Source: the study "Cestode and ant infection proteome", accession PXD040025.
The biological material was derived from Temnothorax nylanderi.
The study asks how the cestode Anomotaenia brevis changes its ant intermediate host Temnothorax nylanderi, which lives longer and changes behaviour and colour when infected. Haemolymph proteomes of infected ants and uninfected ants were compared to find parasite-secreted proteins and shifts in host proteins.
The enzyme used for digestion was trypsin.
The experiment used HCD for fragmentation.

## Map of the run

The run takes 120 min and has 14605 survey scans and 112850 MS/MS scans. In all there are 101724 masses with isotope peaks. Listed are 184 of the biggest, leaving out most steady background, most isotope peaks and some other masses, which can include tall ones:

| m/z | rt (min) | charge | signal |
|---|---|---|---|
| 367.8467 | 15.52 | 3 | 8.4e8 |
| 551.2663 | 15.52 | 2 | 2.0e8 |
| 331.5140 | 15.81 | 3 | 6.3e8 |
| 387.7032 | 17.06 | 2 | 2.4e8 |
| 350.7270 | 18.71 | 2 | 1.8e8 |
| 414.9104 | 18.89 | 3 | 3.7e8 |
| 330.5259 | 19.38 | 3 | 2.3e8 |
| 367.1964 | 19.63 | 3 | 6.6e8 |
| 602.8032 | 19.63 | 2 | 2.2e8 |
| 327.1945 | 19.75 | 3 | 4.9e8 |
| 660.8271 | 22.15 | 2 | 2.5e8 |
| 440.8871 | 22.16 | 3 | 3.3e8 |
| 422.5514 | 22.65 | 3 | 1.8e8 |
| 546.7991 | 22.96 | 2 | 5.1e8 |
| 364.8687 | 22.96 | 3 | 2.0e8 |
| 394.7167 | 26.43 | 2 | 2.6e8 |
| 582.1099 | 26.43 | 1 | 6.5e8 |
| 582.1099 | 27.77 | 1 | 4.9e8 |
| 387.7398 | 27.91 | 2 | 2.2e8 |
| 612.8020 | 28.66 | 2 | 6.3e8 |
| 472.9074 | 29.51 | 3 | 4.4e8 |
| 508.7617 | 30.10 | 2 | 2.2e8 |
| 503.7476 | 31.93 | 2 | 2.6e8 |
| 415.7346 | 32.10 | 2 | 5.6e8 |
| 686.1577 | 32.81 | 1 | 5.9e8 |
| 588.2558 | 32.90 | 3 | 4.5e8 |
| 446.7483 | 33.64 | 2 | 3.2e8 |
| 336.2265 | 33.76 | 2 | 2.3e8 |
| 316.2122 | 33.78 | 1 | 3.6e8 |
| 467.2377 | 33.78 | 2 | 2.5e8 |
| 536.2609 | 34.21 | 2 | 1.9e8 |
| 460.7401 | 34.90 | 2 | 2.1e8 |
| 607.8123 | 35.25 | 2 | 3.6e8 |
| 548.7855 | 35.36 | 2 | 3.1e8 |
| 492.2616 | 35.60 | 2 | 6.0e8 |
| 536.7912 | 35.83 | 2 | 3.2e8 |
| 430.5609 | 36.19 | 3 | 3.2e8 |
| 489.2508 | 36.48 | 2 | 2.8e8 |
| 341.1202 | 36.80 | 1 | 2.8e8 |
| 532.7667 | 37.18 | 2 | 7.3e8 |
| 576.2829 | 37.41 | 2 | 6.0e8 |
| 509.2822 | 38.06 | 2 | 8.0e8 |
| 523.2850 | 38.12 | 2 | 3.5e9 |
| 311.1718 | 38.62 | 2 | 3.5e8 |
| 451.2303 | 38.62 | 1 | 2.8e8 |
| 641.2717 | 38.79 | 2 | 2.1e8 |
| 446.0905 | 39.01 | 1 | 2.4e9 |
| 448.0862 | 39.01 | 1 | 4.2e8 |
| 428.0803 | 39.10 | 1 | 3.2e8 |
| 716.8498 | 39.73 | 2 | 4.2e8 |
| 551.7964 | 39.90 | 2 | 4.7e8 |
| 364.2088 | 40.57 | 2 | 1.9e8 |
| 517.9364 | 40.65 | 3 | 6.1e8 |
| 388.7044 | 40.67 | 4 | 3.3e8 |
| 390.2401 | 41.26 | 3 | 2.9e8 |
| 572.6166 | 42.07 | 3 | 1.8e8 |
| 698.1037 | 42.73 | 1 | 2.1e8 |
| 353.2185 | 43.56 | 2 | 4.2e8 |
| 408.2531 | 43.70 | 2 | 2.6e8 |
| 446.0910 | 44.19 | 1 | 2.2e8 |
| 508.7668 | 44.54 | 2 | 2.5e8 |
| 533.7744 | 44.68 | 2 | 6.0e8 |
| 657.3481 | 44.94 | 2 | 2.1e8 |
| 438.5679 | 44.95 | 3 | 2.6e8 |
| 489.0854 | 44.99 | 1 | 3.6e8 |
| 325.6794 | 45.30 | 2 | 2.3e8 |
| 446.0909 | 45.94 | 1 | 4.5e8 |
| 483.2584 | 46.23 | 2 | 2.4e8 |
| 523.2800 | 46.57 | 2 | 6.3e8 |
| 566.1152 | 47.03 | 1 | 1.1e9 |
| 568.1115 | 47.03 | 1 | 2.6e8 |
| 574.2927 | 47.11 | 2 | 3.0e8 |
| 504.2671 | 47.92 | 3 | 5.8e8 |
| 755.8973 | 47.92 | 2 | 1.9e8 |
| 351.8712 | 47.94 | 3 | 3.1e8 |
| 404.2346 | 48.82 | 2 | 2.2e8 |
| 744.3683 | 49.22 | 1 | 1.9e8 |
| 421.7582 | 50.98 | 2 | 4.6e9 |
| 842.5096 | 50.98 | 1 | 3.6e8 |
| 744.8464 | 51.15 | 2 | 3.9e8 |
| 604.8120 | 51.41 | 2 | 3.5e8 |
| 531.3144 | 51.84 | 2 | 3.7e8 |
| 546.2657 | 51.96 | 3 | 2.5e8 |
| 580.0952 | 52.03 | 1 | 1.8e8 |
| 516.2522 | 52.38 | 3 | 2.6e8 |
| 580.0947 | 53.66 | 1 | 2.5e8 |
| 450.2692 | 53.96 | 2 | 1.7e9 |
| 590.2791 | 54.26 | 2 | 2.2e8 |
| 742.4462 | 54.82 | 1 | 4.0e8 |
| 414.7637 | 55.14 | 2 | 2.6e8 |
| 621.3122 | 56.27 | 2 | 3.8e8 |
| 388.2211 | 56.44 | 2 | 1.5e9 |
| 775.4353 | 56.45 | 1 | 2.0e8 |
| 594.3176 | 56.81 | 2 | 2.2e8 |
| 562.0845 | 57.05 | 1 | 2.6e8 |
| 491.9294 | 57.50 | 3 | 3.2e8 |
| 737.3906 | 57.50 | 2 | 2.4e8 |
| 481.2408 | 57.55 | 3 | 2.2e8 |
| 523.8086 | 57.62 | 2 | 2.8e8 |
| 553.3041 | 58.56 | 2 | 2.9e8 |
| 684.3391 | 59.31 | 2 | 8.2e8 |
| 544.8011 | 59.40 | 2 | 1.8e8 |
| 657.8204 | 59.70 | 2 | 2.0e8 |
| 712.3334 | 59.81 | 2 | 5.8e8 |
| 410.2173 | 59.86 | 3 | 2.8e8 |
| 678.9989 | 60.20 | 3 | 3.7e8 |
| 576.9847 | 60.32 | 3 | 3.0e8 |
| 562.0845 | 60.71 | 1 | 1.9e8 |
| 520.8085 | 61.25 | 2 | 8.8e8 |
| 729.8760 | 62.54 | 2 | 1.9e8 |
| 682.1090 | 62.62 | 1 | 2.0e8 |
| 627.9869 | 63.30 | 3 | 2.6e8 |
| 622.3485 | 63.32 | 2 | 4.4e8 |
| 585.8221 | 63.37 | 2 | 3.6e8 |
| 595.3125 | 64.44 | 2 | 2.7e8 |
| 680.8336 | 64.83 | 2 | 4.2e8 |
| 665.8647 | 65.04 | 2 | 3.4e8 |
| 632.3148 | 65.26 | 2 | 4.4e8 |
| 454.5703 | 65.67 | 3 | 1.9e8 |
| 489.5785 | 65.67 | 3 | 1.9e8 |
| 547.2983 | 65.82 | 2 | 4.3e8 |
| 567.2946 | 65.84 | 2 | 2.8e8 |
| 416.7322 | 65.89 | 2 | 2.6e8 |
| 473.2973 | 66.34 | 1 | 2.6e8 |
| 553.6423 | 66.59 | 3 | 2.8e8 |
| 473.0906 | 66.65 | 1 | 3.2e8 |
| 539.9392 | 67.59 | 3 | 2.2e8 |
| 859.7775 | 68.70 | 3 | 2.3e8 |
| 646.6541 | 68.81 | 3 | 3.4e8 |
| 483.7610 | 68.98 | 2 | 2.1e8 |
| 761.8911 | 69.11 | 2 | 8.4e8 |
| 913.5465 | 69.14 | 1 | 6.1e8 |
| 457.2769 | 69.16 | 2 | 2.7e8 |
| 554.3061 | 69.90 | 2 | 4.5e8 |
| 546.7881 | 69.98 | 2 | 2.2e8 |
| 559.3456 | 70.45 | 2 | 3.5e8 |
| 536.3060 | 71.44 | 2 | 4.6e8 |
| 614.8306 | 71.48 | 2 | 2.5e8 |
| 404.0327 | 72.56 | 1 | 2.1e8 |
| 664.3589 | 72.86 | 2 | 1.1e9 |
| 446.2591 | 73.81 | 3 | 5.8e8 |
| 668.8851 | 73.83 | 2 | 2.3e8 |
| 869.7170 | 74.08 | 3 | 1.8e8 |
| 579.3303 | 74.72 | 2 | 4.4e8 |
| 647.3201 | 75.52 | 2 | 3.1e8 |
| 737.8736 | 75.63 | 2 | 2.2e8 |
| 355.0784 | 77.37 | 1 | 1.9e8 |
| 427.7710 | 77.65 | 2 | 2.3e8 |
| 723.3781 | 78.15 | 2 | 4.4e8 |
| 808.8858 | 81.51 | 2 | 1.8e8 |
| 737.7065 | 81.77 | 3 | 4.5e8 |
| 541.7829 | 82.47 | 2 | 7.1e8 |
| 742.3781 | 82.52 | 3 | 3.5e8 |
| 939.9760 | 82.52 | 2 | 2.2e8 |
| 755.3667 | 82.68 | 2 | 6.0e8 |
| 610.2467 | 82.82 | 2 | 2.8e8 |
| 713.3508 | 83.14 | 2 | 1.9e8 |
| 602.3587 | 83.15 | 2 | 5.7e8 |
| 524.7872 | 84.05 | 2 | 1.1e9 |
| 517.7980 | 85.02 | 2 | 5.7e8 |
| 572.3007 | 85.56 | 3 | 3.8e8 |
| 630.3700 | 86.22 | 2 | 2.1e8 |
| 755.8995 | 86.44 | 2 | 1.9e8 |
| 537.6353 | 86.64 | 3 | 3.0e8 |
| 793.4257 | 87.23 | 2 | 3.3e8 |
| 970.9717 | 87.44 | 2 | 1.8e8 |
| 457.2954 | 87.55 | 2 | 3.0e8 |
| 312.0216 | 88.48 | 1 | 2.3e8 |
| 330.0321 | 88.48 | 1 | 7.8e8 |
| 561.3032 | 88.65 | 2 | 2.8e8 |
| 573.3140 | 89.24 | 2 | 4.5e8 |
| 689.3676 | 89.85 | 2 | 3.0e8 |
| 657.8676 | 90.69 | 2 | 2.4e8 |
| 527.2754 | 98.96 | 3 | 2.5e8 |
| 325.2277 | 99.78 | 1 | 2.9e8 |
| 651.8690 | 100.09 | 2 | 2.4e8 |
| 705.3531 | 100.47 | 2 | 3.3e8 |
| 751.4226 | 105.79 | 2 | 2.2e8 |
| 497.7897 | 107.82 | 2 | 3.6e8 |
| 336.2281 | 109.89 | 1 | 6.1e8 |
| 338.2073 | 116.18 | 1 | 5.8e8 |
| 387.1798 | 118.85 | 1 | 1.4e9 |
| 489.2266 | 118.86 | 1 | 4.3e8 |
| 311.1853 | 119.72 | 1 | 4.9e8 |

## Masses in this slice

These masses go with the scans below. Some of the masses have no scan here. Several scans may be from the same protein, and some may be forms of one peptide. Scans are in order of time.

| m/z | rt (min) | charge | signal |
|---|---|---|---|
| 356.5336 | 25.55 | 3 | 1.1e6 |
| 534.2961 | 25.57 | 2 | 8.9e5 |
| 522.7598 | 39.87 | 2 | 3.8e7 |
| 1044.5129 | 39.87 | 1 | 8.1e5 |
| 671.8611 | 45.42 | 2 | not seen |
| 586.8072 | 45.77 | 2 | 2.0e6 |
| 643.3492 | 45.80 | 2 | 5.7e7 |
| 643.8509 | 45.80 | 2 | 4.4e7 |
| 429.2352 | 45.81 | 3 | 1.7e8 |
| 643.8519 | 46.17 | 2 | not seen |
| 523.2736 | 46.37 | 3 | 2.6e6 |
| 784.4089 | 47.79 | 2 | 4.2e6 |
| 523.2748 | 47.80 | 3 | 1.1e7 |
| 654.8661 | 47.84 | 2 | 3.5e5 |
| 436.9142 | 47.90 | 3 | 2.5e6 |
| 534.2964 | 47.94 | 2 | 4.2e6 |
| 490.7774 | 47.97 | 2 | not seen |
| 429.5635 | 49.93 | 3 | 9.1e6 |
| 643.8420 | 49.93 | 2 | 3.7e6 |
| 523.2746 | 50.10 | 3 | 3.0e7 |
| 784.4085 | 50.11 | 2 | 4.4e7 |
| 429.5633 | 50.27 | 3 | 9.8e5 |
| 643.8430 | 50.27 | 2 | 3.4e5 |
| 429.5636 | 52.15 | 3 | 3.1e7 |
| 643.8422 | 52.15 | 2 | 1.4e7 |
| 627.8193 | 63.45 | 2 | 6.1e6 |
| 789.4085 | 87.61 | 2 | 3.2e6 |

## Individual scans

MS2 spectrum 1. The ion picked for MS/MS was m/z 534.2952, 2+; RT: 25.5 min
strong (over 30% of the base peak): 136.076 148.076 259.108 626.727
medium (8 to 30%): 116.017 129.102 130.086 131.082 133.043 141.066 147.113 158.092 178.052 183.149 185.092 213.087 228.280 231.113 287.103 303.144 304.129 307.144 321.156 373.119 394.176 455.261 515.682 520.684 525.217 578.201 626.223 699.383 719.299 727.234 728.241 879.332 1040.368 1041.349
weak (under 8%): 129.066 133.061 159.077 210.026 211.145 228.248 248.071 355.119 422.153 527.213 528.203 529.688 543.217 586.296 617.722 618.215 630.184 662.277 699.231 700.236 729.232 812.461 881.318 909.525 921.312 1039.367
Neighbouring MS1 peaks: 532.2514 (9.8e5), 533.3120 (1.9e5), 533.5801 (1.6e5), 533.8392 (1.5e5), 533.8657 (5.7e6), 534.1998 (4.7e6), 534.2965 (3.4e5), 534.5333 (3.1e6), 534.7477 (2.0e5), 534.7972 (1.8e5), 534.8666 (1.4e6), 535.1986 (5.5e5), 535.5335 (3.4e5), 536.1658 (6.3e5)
Likeliest peptide: SAPLLSSHQK (85%); other (15%)
Protein: Apolipophorins (DBV15_00558, A0A4S2KSG0, Temnothorax longispinosus)
Marked peaks: y1-H2O at 129.102, y1 at 147.113, y1-NH3 at 130.086, y8^2 at 455.261, y6 at 699.383, b2-H2O at 141.066, a2 at 131.082, b2 at 159.077, y5 at 586.296, y7 at 812.461, y8 at 909.525

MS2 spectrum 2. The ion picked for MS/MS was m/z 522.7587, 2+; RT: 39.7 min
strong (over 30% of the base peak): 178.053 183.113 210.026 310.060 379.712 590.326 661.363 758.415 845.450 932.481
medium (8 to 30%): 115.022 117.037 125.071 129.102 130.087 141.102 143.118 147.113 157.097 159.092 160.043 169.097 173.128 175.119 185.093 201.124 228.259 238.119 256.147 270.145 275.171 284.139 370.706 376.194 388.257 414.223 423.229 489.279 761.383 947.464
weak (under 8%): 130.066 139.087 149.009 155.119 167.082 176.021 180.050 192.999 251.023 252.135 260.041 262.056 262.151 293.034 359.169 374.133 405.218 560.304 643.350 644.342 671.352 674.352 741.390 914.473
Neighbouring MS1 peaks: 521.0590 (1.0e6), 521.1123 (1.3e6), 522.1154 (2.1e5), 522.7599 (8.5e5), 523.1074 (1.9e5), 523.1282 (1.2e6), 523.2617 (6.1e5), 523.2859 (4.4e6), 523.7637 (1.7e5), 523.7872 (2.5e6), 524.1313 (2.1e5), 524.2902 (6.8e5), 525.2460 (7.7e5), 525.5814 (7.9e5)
Likeliest peptide: PWSNGDIGAK (90%)
Protein: Apolipophorins (DBV15_00558, A0A4S2KSG0, Temnothorax longispinosus)
Marked peaks: y8 at 761.383, a2 at 256.147, y2-NH3 at 201.124, y9 at 947.464, y4 at 388.257, y3 at 275.171, y1 at 147.113, immonium W at 159.092, b2 at 284.139, y1-NH3 at 130.087, y1-H2O at 129.102, y6 at 560.304, y7 at 674.352

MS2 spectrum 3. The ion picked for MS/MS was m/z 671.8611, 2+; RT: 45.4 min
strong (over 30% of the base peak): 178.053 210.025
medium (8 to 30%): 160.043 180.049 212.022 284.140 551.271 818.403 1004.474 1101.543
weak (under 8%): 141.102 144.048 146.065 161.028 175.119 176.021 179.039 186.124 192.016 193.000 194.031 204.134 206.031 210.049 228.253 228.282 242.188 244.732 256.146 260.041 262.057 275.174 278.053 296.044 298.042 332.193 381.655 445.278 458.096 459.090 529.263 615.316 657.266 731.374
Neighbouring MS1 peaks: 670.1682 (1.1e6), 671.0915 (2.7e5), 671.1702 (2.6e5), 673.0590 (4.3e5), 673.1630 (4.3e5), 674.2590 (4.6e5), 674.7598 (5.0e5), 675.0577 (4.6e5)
Likeliest peptide: not identified

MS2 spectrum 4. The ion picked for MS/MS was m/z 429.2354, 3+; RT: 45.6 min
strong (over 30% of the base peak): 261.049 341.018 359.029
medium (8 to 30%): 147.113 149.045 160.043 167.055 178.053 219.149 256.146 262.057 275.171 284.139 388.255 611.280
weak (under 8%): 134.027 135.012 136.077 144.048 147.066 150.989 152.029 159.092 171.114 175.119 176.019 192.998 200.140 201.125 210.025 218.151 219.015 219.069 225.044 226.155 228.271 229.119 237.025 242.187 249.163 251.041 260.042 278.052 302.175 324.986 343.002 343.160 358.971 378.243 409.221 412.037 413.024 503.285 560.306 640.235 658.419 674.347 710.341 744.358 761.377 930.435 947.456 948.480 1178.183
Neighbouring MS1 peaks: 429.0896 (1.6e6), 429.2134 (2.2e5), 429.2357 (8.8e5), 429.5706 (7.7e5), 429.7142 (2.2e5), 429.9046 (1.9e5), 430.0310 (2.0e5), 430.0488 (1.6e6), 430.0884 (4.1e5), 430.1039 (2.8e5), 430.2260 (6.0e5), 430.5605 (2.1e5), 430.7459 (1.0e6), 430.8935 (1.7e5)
Against scan 2, the neutral mass is about 241.18 Da heavier. Shared peaks include that scan's y1, y3, y4, y6, y7, y8 and y9.
Likeliest peptide: LKPWSNGDIGAK (99%)
Protein: Apolipophorins (DBV15_00558, A0A4S2KSG0, Temnothorax longispinosus)
Marked peaks: y3 at 275.171, y4 at 388.255, y1 at 147.113, y6 at 560.306, immonium W at 159.092, y8 at 761.377, y2 at 218.151, y7 at 674.347, y9 at 947.456, y2-NH3 at 201.125, y2-H2O at 200.140, y8-NH3 at 744.358, b2 at 242.187, y5 at 503.285, y9-NH3 at 930.435

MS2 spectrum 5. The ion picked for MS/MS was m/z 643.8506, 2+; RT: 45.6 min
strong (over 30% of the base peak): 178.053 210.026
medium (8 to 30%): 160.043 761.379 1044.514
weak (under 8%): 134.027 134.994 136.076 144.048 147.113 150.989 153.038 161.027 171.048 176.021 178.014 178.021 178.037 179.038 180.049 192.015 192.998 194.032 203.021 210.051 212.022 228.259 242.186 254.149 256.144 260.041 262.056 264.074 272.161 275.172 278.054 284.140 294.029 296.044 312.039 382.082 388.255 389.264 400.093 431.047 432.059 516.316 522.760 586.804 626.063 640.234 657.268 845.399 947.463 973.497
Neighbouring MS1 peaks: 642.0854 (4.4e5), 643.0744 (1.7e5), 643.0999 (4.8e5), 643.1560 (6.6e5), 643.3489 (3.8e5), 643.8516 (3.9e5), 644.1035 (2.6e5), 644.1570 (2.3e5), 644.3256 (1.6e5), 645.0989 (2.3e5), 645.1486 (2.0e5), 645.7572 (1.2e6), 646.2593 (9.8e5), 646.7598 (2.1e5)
Likeliest peptide: LKPWSNGDIGAK picked at isotope +1 (99%)
Protein: Apolipophorins (DBV15_00558, A0A4S2KSG0, Temnothorax longispinosus)
Marked peaks: y8 at 761.379, y10 at 1044.514, y10^2 at 522.760, y9 at 947.463, y1 at 147.113, y4 at 388.255, b2 at 242.186, y3 at 275.172, y11^2 at 586.804

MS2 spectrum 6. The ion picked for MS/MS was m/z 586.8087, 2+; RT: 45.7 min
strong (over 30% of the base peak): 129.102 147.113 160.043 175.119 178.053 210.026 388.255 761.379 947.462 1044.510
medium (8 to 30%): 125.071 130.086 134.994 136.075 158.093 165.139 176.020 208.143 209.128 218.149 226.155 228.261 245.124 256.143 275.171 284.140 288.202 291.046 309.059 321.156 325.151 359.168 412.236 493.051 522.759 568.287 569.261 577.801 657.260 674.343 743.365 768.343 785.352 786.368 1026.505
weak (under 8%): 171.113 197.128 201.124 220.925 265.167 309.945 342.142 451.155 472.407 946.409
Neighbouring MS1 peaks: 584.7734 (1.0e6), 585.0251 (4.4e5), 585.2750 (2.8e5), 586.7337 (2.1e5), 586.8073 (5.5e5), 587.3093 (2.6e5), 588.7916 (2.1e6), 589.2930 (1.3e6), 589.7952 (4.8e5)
Compared with scan 4, this peptide measures about 113.08 Da lighter. The peaks in common include scan 4's y1, y2, y3, y4, y7, y8 and y9.
Likeliest peptide: KPWSNGDIGAK (99%)
Protein: Apolipophorins (DBV15_00558, A0A4S2KSG0, Temnothorax longispinosus)
Marked peaks: y1-H2O at 129.102, y10 at 1044.510, y8 at 761.379, y4 at 388.255, y9 at 947.462, y1 at 147.113, y1-NH3 at 130.086, y3 at 275.171, b7 at 785.352, y10^2 at 522.759, internal PWSNGD at 657.260, b2 at 226.155, internal PW at 284.140, precursor-H2O^2 at 577.801, y2 at 218.149, y7 at 674.343, internal PW-CO at 256.143, b2-H2O at 208.143, b3 at 412.236, y8-H2O at 743.365, b2-NH3 at 209.128, b10 at 1026.505, y2-NH3 at 201.124, internal IG at 171.113

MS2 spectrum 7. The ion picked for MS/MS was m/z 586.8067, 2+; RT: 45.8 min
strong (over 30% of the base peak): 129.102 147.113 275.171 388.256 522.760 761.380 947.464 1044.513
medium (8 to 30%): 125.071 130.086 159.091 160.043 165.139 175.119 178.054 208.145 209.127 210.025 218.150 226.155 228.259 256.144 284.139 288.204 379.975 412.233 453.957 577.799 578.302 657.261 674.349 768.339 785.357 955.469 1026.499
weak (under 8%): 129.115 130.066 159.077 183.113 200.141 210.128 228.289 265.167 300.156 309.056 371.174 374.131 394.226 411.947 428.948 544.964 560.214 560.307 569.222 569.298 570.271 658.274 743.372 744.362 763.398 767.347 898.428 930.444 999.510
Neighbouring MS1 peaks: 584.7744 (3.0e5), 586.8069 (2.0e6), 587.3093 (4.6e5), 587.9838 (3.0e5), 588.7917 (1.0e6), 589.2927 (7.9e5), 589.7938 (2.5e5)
The same precursor as scan 6 and at about the same time. Recurring here: scan 6's y2, y3, y4, y7, y8, y9, y10 and y10^2.
Likeliest peptide: KPWSNGDIGAK (99%)
Protein: Apolipophorins (DBV15_00558, A0A4S2KSG0, Temnothorax longispinosus)
Marked peaks: y1-H2O at 129.102, y4 at 388.256, y9 at 947.464, y8 at 761.380, y10 at 1044.513, y1 at 147.113, y10^2 at 522.760, y3 at 275.171, b7 at 785.357, y1-NH3 at 130.086, b2 at 226.155, internal PW at 284.139, y2 at 218.150, internal PW-CO at 256.144, precursor-NH3^2 at 578.302, internal PWSNGD at 657.261, immonium W at 159.091, precursor-H2O^2 at 577.799, b7-NH3 at 768.339, b10 at 1026.499, b2-NH3 at 209.127, y7 at 674.349, b9 at 955.469, b2-H2O at 208.145, b3 at 412.233, y2-H2O at 200.141, y6 at 560.307, b7-H2O at 767.347, b3-H2O at 394.226, y9-NH3 at 930.444, internal PWS at 371.174, y8-NH3 at 744.362, y8-H2O at 743.372, internal SNGD at 374.131

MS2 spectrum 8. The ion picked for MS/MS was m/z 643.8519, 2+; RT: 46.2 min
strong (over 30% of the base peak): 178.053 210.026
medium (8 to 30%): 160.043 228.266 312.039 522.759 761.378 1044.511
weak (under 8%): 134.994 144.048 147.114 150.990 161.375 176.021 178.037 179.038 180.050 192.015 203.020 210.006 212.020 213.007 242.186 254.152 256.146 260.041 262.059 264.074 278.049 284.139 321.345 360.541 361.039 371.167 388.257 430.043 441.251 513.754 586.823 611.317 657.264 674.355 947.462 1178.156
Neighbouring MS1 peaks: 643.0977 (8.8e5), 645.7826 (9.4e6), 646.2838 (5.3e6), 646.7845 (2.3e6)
Likeliest peptide: LKPWSNGDIGAK picked at isotope +1 (99%)
Protein: Apolipophorins (DBV15_00558, A0A4S2KSG0, Temnothorax longispinosus)
Marked peaks: y10 at 1044.511, y10^2 at 522.759, y8 at 761.378, y4 at 388.257, y9 at 947.462, y1 at 147.114, y7 at 674.355, b2 at 242.186, y10-H2O^2 at 513.754

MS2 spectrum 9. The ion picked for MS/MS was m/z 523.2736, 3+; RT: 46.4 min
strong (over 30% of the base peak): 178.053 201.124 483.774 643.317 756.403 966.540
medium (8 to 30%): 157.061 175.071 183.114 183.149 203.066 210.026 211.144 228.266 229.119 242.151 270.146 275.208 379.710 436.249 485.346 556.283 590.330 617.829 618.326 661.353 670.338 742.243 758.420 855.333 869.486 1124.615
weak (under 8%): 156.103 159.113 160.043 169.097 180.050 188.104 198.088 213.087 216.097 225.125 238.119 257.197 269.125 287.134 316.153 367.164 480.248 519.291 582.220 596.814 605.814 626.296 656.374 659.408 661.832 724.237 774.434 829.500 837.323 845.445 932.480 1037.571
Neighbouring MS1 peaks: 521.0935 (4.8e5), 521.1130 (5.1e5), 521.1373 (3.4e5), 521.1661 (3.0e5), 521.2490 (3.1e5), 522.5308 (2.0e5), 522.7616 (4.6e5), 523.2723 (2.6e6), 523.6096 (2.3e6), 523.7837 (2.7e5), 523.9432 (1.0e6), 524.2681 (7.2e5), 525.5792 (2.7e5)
Likeliest peptide: SDIQSAPLLSSH[Carbamidomethyl]QK (70%); other (30%)
Protein: Apolipophorins (DBV15_00558, A0A4S2KSG0, Temnothorax longispinosus), if the peptide is right
Marked peaks: y8 at 966.540, y5 at 643.317, y8^2 at 483.774, y6 at 756.403, b2 at 203.066, y7 at 869.486, y11-NH3^2 at 618.326, a2 at 175.071, y4 at 556.283, y10 at 1124.615, y11-H2O^2 at 617.829, y9^2 at 519.291, internal QSA-H2O at 269.125, y9 at 1037.571, y5-NH3 at 626.296, internal QSA at 287.134, b3 at 316.153

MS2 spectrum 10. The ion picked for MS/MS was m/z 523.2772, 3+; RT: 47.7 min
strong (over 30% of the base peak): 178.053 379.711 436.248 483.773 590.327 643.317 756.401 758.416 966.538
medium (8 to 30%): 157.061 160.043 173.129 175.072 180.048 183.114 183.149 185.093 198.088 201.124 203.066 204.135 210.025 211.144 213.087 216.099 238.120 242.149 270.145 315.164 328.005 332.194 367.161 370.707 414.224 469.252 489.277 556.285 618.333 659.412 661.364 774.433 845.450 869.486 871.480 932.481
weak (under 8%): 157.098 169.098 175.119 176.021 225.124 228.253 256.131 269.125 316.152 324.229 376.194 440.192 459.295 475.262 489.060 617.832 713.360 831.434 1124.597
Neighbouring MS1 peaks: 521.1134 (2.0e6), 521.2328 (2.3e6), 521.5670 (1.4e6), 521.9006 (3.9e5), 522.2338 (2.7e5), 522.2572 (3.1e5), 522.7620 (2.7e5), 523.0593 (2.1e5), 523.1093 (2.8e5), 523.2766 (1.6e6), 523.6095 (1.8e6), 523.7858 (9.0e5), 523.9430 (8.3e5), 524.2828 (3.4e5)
Likeliest peptide: no peptide assigned

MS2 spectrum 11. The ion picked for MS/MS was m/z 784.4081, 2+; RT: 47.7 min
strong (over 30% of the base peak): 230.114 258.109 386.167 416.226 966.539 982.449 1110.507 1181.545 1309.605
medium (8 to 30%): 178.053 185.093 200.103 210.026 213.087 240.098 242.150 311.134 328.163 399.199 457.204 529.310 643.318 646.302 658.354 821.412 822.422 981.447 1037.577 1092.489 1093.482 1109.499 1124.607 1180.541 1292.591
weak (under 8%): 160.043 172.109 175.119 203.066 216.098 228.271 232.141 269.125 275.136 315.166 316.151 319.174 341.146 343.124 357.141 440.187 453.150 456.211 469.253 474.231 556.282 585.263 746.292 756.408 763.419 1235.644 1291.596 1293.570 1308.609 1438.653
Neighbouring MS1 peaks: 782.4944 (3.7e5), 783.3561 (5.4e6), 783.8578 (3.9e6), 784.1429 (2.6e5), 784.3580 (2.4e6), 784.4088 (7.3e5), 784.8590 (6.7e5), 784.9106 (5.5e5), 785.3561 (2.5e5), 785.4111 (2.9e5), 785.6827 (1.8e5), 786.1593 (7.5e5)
Likeliest peptide: SDIQSAPLLSSH[Carbamidomethyl]QK (30%); other (70%)
Protein: Apolipophorins (DBV15_00558, A0A4S2KSG0, Temnothorax longispinosus), if the peptide is right
Marked peaks: y8 at 966.539, y10 at 1124.607, y5 at 643.318, y9 at 1037.577, b3 at 316.151, y3 at 469.253, y6 at 756.408, y4 at 556.282, y11-NH3 at 1235.644, b2 at 203.066

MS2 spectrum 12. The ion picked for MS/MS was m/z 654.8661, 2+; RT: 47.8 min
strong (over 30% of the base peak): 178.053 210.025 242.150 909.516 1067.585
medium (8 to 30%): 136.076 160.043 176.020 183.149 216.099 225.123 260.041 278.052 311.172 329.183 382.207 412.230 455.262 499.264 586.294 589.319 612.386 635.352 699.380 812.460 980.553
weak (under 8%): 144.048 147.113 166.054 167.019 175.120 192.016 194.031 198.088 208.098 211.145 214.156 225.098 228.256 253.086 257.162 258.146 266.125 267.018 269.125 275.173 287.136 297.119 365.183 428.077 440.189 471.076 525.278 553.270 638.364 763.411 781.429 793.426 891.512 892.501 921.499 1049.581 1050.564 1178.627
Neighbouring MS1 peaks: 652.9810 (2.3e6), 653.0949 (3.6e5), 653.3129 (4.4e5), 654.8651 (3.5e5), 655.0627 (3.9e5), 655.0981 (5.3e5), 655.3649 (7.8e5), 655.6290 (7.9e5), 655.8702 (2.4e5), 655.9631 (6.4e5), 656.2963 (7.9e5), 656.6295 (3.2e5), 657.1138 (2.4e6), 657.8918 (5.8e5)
Against scan 1, this peptide measures about 241.14 Da heavier. Shared peaks include that scan's y1, y5, y6, y7, y8 and y8^2.
Likeliest peptide: IQSAPLLSSHQK (99%)
Protein: Apolipophorins (DBV15_00558, A0A4S2KSG0, Temnothorax longispinosus)
Marked peaks: y8 at 909.516, y10 at 1067.585, b2 at 242.150, y5 at 586.294, b3-H2O at 311.172, b3 at 329.183, b2-NH3 at 225.123, y6 at 699.380, y8^2 at 455.262, y9 at 980.553, y3 at 412.230, y4 at 499.264, b4-H2O at 382.207, internal PL-CO at 183.149, internal QS at 216.099, y11-H2O^2 at 589.319, y7 at 812.460, internal PLLSSH at 635.352, internal QS-H2O at 198.088, internal QSA-H2O at 269.125, internal PL at 211.145, y2-H2O at 257.162, y11-NH3 at 1178.627, y2 at 275.173, y10-H2O at 1049.581, y8-H2O at 891.512, y10-NH3 at 1050.564, y2-NH3 at 258.146, a2 at 214.156, internal QSA at 287.136, internal HQ at 266.125, y1 at 147.113, internal SH at 225.098, internal SSHQ at 440.189

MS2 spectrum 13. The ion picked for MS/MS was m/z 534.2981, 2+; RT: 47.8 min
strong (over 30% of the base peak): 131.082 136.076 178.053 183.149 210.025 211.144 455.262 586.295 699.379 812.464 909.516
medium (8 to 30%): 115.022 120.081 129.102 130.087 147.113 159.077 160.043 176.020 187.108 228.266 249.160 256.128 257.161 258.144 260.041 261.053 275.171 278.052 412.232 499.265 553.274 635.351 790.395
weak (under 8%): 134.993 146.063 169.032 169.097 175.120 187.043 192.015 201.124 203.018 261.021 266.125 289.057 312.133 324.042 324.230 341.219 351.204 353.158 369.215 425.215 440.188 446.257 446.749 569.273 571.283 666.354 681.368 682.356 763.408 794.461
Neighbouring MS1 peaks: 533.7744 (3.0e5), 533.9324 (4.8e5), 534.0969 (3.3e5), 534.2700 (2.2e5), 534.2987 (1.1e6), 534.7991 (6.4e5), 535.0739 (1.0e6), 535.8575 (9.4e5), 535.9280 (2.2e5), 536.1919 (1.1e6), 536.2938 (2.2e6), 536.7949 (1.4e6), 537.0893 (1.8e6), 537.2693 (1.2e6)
The same precursor as scan 1, but 22 min later. The peaks in common include scan 1's b2, y1, y5, y6, y7, y8 and y8^2.
Likeliest peptide: SAPLLSSHQK (99%)
Protein: Apolipophorins (DBV15_00558, A0A4S2KSG0, Temnothorax longispinosus)
Marked peaks: y6 at 699.379, internal PL-CO at 183.149, y8^2 at 455.262, internal PL at 211.144, y5 at 586.295, y7 at 812.464, a2 at 131.082, y8 at 909.516, y1-H2O at 129.102, b2 at 159.077, y2 at 275.171, b3 at 256.128, y3 at 412.232, y1-NH3 at 130.087, y2-NH3 at 258.144, y1 at 147.113, y4 at 499.265, y2-H2O at 257.161, internal PLLSSH at 635.351, y6-NH3 at 682.356, internal PLL at 324.230, internal LSSH at 425.215, internal HQ at 266.125, y6-H2O at 681.368, internal SSHQ at 440.188, y8-H2O^2 at 446.257, b4 at 369.215, y5-NH3 at 569.273, y8-NH3^2 at 446.749, internal SSH at 312.133, b4-H2O at 351.204, internal LS at 201.124, internal SHQ at 353.158, internal AP at 169.097, a4 at 341.219

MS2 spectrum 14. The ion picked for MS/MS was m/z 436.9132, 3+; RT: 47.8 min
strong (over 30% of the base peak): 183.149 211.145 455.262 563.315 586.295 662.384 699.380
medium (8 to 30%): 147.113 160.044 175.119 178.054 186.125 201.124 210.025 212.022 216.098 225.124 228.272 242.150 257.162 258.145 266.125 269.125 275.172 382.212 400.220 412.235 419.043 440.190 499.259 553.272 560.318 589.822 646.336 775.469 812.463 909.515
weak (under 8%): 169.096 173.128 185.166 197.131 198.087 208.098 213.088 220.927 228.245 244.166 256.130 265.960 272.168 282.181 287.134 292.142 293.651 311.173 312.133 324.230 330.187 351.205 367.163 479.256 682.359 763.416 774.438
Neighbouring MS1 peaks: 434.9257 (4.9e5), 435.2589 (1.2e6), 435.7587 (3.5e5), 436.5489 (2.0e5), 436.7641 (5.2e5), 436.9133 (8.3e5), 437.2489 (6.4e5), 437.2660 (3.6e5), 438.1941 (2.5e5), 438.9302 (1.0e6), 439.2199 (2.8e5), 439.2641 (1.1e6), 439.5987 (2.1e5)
Same neutral mass as scan 12, at another charge and at about the same time. Recurring here: scan 12's y2, y3, y4, y5, y6, y7, y8 and y8^2.
Likeliest peptide: IQSAPLLSSHQK (99%)
Protein: Apolipophorins (DBV15_00558, A0A4S2KSG0, Temnothorax longispinosus)
Marked peaks: y5 at 586.295, y6 at 699.380, y8^2 at 455.262, y8 at 909.515, y7 at 812.463, b2 at 242.150, b4-H2O at 382.212, y4 at 499.259, y1 at 147.113, y2-NH3 at 258.145, y3 at 412.235, b4 at 400.220, y2 at 275.172, internal SSHQ at 440.190, y2-H2O at 257.162, b2-NH3 at 225.124, internal QSA-H2O at 269.125, internal QSA at 287.134, internal SSH at 312.133, internal SAP at 256.130, b3-H2O at 311.173, internal PLL at 324.230, y6-NH3 at 682.359, y5^2 at 293.651, internal APL at 282.181

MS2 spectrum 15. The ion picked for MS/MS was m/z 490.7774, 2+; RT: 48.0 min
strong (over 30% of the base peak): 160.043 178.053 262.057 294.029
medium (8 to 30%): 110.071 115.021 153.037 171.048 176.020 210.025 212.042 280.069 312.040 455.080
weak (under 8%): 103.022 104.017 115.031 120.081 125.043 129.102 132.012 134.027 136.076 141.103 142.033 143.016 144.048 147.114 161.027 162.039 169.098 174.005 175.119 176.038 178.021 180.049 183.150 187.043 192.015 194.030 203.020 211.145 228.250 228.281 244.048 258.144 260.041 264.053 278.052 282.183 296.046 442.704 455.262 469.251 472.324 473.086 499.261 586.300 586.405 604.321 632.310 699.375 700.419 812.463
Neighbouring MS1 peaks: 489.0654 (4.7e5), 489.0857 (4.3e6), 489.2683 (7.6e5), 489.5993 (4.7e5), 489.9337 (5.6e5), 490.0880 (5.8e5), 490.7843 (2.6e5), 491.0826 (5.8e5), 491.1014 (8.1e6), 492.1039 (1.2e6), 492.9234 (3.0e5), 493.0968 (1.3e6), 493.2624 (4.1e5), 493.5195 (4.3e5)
Compared with scan 1, the neutral mass is about 87.04 Da lighter. The peaks in common include scan 1's y1, y5, y6, y7 and y8^2.
Likeliest peptide: APLLSSHQK (80%); other (20%)
Protein: Apolipophorins (DBV15_00558, A0A4S2KSG0, Temnothorax longispinosus), if the peptide is right
Marked peaks: immonium H at 110.071, y6 at 699.375, b2 at 169.098, y7 at 812.463, y5 at 586.300, y8^2 at 455.262, a2 at 141.103, y1-H2O at 129.102, b3 at 282.183, y1 at 147.114, y2-NH3 at 258.144, y4 at 499.261

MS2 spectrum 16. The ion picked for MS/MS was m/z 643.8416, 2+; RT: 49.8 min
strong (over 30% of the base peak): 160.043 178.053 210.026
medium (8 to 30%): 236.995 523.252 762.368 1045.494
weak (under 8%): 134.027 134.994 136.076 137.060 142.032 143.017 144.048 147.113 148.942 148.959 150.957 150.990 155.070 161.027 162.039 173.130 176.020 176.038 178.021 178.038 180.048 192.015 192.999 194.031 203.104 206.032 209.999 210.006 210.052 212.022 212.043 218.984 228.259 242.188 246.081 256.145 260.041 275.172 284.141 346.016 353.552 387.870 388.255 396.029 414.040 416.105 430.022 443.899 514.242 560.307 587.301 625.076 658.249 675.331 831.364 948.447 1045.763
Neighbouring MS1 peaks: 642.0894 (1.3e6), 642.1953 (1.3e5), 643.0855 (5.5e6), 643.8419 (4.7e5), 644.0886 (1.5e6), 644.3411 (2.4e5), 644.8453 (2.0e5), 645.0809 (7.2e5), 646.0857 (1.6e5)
Relative to scan 4, the neutral mass is about 0.98 Da heavier. Shared peaks include that scan's b2, y1, y3, y4 and y6. Shifted by that mass: that scan's y7 to 675.331, y8 to 762.368, y9 to 948.447.
Likeliest peptide: LKPWSN[Deamidated]GDIGAK (98%)
Protein: Apolipophorins (DBV15_00558, A0A4S2KSG0, Temnothorax longispinosus)
Marked peaks: y10 at 1045.494, y8 at 762.368, y10^2 at 523.252, y9 at 948.447, y4 at 388.255, y6 at 560.307, y10-H2O^2 at 514.242, b2 at 242.188, y3 at 275.172, y1 at 147.113, y7 at 675.331, y11^2 at 587.301

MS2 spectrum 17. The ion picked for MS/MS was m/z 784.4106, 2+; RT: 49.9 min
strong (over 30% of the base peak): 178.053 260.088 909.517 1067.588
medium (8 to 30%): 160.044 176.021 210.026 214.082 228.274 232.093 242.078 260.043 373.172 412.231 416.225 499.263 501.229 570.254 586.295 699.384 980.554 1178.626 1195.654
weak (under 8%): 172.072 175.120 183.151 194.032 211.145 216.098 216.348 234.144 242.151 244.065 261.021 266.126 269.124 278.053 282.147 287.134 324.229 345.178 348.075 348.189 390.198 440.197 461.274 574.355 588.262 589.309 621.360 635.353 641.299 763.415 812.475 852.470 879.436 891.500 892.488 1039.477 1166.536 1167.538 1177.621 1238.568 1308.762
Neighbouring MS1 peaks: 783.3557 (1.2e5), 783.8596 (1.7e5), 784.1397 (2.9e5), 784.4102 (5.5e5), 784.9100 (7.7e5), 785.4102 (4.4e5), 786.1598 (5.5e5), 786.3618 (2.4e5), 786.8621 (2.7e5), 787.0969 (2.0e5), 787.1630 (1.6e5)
Relative to scan 14, the neutral mass is about 259.09 Da heavier. The peaks in common include that scan's y3, y4, y5, y6 and y8. Moved by the same mass: scan 14's b2 to 501.229 (b4 here).
Likeliest peptide: [Carbamidomethyl]-SDIQSAPLLSSHQK (70%); other (30%)
Protein: Apolipophorins (DBV15_00558, A0A4S2KSG0, Temnothorax longispinosus), if the peptide is right
Marked peaks: b2 at 260.088, y8 at 909.517, y10 at 1067.588, b3 at 373.172, y9 at 980.554, y11-NH3 at 1178.626, b2-H2O at 242.078, y5 at 586.295, y11 at 1195.654, y6 at 699.384, y3 at 412.231, y4 at 499.263, a2 at 232.093, b4 at 501.229, b5-H2O at 570.254, a3 at 345.178, internal PLL at 324.229, internal IQ at 242.151, internal PL at 211.145, b5 at 588.262, internal PLLSSH at 635.353, y8-H2O at 891.500, internal QSA at 287.134, internal QS at 216.098, y8-NH3 at 892.488, internal PL-CO at 183.151, internal HQ at 266.126, internal QSA-H2O at 269.124

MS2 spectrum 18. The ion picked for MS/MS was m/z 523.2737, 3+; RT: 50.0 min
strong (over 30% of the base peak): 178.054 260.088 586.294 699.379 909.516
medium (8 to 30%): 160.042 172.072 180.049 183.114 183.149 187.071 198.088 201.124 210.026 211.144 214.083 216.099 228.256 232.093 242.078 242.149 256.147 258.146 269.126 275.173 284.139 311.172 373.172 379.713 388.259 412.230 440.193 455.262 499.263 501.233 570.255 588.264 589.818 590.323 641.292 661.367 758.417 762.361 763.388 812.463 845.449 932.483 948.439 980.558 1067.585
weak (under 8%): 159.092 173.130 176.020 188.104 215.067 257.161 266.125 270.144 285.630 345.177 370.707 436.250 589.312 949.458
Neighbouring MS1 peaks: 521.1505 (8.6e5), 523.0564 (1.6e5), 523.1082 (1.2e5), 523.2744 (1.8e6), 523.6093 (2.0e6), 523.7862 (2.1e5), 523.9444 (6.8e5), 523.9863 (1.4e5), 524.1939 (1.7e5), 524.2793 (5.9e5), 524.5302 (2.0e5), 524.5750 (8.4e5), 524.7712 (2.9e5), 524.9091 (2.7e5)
Against scan 14, this peptide measures about 259.08 Da heavier. Shared peaks include scan 14's y2, y3, y4, y5, y6, y7, y8 and y8^2. Moved by the same mass: scan 14's b2 to 501.233 (b4 here).
Likeliest peptide: [Carbamidomethyl]-SDIQSAPLLSSHQK (70%); SD[Carbamidomethyl]IQSAPLLSSHQK (5%); other (25%)
The doubt is over which residue is modified.
Protein: Apolipophorins (DBV15_00558, A0A4S2KSG0, Temnothorax longispinosus), if the peptide is right
Marked peaks, taking the likeliest candidate: b2 at 260.088, y8 at 909.516, y6 at 699.379, y5 at 586.294, y8^2 at 455.262, internal PL-CO at 183.149, b3 at 373.172, b2-H2O at 242.078, y7 at 812.463, internal PL at 211.144, internal LS at 201.124, y2 at 275.173, y10 at 1067.585, internal IQ at 242.149, b5-H2O at 570.255, internal QS at 216.099, y4 at 499.263, y3 at 412.230, a2 at 232.093, b6-H2O at 641.292, b4 at 501.233, y2-NH3 at 258.146, internal LS-H2O at 183.114, b5 at 588.264, y11-NH3^2 at 589.818, internal QS-H2O at 198.088, internal SSHQ at 440.193, y9 at 980.558, internal LS-CO at 173.130, y2-H2O at 257.161, internal HQ at 266.125, a3 at 345.177, internal QS-CO at 188.104

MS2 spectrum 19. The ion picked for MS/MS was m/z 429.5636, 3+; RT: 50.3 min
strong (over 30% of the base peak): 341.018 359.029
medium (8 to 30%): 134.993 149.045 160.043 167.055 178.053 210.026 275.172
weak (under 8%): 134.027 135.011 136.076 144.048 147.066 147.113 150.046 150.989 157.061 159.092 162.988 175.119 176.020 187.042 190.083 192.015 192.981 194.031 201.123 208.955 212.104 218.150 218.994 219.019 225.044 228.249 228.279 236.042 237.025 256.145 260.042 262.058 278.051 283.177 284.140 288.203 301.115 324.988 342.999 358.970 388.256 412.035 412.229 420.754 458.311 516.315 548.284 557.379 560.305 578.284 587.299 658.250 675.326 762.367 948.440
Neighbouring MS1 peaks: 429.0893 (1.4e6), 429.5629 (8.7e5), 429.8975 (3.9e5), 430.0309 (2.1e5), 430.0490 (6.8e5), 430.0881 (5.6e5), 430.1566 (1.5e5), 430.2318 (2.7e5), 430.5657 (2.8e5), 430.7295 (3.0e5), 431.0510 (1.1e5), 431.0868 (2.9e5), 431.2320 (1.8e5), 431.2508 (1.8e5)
The same neutral mass as scan 16, at another charge and at about the same time. The peaks in common include scan 16's y1, y3, y4, y6, y7, y8, y9 and y11^2.
Likeliest peptide: LKPWSN[Deamidated]GDIGAK (90%)
Protein: Apolipophorins (DBV15_00558, A0A4S2KSG0, Temnothorax longispinosus)
Marked peaks: y3 at 275.172, y4 at 388.256, y1 at 147.113, y6 at 560.305, y8 at 762.367, y2 at 218.150, y7 at 675.326, y11^2 at 587.299, y9 at 948.440, immonium W at 159.092, y2-NH3 at 201.123

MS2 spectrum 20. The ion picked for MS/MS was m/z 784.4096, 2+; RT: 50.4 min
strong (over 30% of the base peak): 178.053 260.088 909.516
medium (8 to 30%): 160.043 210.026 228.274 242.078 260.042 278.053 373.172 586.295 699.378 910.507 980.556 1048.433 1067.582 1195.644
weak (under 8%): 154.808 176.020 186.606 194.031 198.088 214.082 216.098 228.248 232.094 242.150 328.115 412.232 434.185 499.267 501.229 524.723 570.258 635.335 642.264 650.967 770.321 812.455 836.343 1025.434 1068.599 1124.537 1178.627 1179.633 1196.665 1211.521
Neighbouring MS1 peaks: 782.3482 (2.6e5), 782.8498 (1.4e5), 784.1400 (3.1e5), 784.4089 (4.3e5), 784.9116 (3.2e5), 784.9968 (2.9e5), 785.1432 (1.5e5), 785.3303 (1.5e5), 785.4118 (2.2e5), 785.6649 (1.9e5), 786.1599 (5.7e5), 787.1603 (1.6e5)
Against scan 14, this peptide measures about 259.09 Da heavier. Shared peaks include that scan's y3, y4, y5, y6, y7 and y8. Shifted by that mass: that scan's b2 to 501.229 (b4 here).
Likeliest peptide: [Carbamidomethyl]-SDIQSAPLLSSHQK (70%); other (30%)
Protein: Apolipophorins (DBV15_00558, A0A4S2KSG0, Temnothorax longispinosus), if the peptide is right
Marked peaks: b2 at 260.088, y8 at 909.516, y10 at 1067.582, b3 at 373.172, b2-H2O at 242.078, y5 at 586.295, y9 at 980.556, y6 at 699.378, y11 at 1195.644, b5-H2O at 570.258, y11-NH3 iso1 at 1179.633, y3 at 412.232, y11-NH3 at 1178.627, b4 at 501.229, a2 at 232.094, internal QS-H2O at 198.088, y7 at 812.455, y4 at 499.267, internal IQ at 242.150, b6-NH3 at 642.264, internal QS at 216.098

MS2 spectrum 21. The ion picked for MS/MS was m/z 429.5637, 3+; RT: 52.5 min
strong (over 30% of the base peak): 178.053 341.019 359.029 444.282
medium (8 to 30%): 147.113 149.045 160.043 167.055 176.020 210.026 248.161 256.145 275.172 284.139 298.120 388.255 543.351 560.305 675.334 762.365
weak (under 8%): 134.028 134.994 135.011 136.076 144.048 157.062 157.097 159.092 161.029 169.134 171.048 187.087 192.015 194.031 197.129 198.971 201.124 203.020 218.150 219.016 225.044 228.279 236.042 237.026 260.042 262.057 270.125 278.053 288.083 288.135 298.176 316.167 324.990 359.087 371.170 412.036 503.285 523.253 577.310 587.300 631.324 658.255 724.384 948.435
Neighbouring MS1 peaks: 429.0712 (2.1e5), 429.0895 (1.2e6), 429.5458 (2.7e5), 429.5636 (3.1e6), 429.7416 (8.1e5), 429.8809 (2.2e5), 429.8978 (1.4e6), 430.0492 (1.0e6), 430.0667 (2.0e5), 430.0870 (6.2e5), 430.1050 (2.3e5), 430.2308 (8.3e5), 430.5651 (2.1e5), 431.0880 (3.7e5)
The same precursor as scan 19, but 2 min later. Shared peaks include that scan's y2, y3, y4, y6, y7, y8, y9 and y11^2.
Likeliest peptide: LKPWSN[Deamidated]GDIGAK (99%)
Protein: Apolipophorins (DBV15_00558, A0A4S2KSG0, Temnothorax longispinosus)
Marked peaks: y3 at 275.172, y4 at 388.255, y1 at 147.113, y7 at 675.334, y6 at 560.305, y8 at 762.365, immonium W at 159.092, y9 at 948.435, y2 at 218.150, y5 at 503.285, y11^2 at 587.300, y2-NH3 at 201.124, y10^2 at 523.253

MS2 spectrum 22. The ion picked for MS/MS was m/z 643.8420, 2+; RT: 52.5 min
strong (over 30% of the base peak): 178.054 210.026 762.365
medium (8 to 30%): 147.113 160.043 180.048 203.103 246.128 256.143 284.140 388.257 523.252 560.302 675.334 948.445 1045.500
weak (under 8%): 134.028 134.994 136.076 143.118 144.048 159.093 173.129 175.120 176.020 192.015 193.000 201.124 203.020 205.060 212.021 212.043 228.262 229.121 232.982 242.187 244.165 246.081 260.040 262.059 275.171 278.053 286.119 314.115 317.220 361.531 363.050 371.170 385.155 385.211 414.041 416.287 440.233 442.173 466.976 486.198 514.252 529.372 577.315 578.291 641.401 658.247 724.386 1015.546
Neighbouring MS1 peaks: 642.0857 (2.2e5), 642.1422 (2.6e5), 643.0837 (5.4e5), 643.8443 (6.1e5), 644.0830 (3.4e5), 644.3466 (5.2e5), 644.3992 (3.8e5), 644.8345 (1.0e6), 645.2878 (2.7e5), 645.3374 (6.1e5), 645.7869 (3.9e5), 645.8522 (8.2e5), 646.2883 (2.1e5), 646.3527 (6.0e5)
The same neutral mass as scan 21, in a different charge state and at about the same time. Recurring here: scan 21's y1, y3, y4, y6, y7, y8, y9 and y10^2.
Likeliest peptide: LKPWSN[Deamidated]GDIGAK (99%)
Protein: Apolipophorins (DBV15_00558, A0A4S2KSG0, Temnothorax longispinosus)
Marked peaks: y8 at 762.365, y10 at 1045.500, y10^2 at 523.252, y9 at 948.445, y6 at 560.302, y4 at 388.257, y7 at 675.334, y1 at 147.113, b2 at 242.187, y3 at 275.171, internal PWSN[Deamidated]GD at 658.247, internal PWSN[Deamidated] at 486.198, y11-H2O^2 at 578.291, y2-NH3 at 201.124, internal PWS at 371.170, immonium W at 159.093, y10-H2O^2 at 514.252

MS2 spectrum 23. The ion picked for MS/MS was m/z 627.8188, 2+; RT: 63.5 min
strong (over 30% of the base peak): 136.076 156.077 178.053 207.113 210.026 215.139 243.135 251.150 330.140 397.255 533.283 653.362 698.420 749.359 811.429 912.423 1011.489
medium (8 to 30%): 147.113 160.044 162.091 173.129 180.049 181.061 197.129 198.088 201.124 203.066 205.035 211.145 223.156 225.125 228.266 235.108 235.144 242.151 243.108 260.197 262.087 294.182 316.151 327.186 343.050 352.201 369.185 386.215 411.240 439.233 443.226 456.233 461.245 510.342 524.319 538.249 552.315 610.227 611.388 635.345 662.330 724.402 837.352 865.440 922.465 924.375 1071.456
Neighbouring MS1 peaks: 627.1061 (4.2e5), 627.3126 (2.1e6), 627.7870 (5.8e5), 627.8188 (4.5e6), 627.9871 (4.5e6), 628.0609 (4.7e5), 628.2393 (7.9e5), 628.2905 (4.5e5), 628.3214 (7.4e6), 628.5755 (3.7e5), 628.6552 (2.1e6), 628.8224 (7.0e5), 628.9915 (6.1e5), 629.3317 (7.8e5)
Likeliest peptide: SDIQSAPLLSSH (99%)
Protein: Apolipophorins (DBV15_00558, A0A4S2KSG0, Temnothorax longispinosus)
Marked peaks: y6 at 653.362, y3 at 330.140, y8 at 811.429, y1 at 156.077, y4 at 443.226, y9-NH3 at 922.465, y7 at 724.402, y2 at 243.108, b2 at 203.066, b3 at 316.151, y6^2 at 327.186, y6-H2O at 635.345, y9-H2O^2 at 461.245

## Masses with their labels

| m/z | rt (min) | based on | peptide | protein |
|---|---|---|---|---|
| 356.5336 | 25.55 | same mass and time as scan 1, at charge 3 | SAPLLSSHQK | Apolipophorins (A0A4S2KSG0) |
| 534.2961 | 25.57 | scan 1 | SAPLLSSHQK | Apolipophorins (A0A4S2KSG0) |
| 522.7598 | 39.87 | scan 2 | PWSNGDIGAK | Apolipophorins (A0A4S2KSG0) |
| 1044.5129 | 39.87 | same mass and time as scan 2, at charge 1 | PWSNGDIGAK | Apolipophorins (A0A4S2KSG0) |
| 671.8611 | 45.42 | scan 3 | no label | - |
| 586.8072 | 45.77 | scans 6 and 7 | KPWSNGDIGAK | Apolipophorins (A0A4S2KSG0) |
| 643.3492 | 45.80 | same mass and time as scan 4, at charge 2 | LKPWSNGDIGAK | Apolipophorins (A0A4S2KSG0) |
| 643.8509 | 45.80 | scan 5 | LKPWSNGDIGAK picked at isotope +1 | Apolipophorins (A0A4S2KSG0) |
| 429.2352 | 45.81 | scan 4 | LKPWSNGDIGAK | Apolipophorins (A0A4S2KSG0) |
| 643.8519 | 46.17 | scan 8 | LKPWSNGDIGAK picked at isotope +1 | Apolipophorins (A0A4S2KSG0) |
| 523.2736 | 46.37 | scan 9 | SDIQSAPLLSSH[Carbamidomethyl]QK (uncertain) | Apolipophorins (A0A4S2KSG0), if the peptide is right |
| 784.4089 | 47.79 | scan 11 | SDIQSAPLLSSH[Carbamidomethyl]QK (only a guess) | Apolipophorins (A0A4S2KSG0), if the peptide is right |
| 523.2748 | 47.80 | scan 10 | no label | - |
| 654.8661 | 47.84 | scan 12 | IQSAPLLSSHQK | Apolipophorins (A0A4S2KSG0) |
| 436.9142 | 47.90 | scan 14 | IQSAPLLSSHQK | Apolipophorins (A0A4S2KSG0) |
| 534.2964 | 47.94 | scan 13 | SAPLLSSHQK | Apolipophorins (A0A4S2KSG0) |
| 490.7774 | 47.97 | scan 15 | APLLSSHQK (uncertain) | Apolipophorins (A0A4S2KSG0), if the peptide is right |
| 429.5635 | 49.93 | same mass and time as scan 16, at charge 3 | LKPWSN[Deamidated]GDIGAK | Apolipophorins (A0A4S2KSG0) |
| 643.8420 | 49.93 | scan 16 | LKPWSN[Deamidated]GDIGAK | Apolipophorins (A0A4S2KSG0) |
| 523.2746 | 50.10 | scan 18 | [Carbamidomethyl]-SDIQSAPLLSSHQK (uncertain) | Apolipophorins (A0A4S2KSG0), if the peptide is right |
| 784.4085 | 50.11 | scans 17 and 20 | [Carbamidomethyl]-SDIQSAPLLSSHQK (uncertain) | Apolipophorins (A0A4S2KSG0), if the peptide is right |
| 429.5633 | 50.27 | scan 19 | LKPWSN[Deamidated]GDIGAK | Apolipophorins (A0A4S2KSG0) |
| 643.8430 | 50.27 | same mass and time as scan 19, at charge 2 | LKPWSN[Deamidated]GDIGAK | Apolipophorins (A0A4S2KSG0) |
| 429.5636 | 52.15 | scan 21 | LKPWSN[Deamidated]GDIGAK | Apolipophorins (A0A4S2KSG0) |
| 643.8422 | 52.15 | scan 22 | LKPWSN[Deamidated]GDIGAK | Apolipophorins (A0A4S2KSG0) |
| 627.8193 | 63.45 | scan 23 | SDIQSAPLLSSH | Apolipophorins (A0A4S2KSG0) |
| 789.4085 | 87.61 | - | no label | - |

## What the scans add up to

- Scans 1, 2, 4, 5, 6, 7, 8, 12, 13, 14, 16, 19, 21, 22 and 23: 6 peptides of Apolipophorins (DBV15_00558, A0A4S2KSG0, Temnothorax longispinosus). These scans cover residues 259-272 and 293-304 of its 3437 residues. Scans 9, 11, 15, 17, 18 and 20 may belong here too.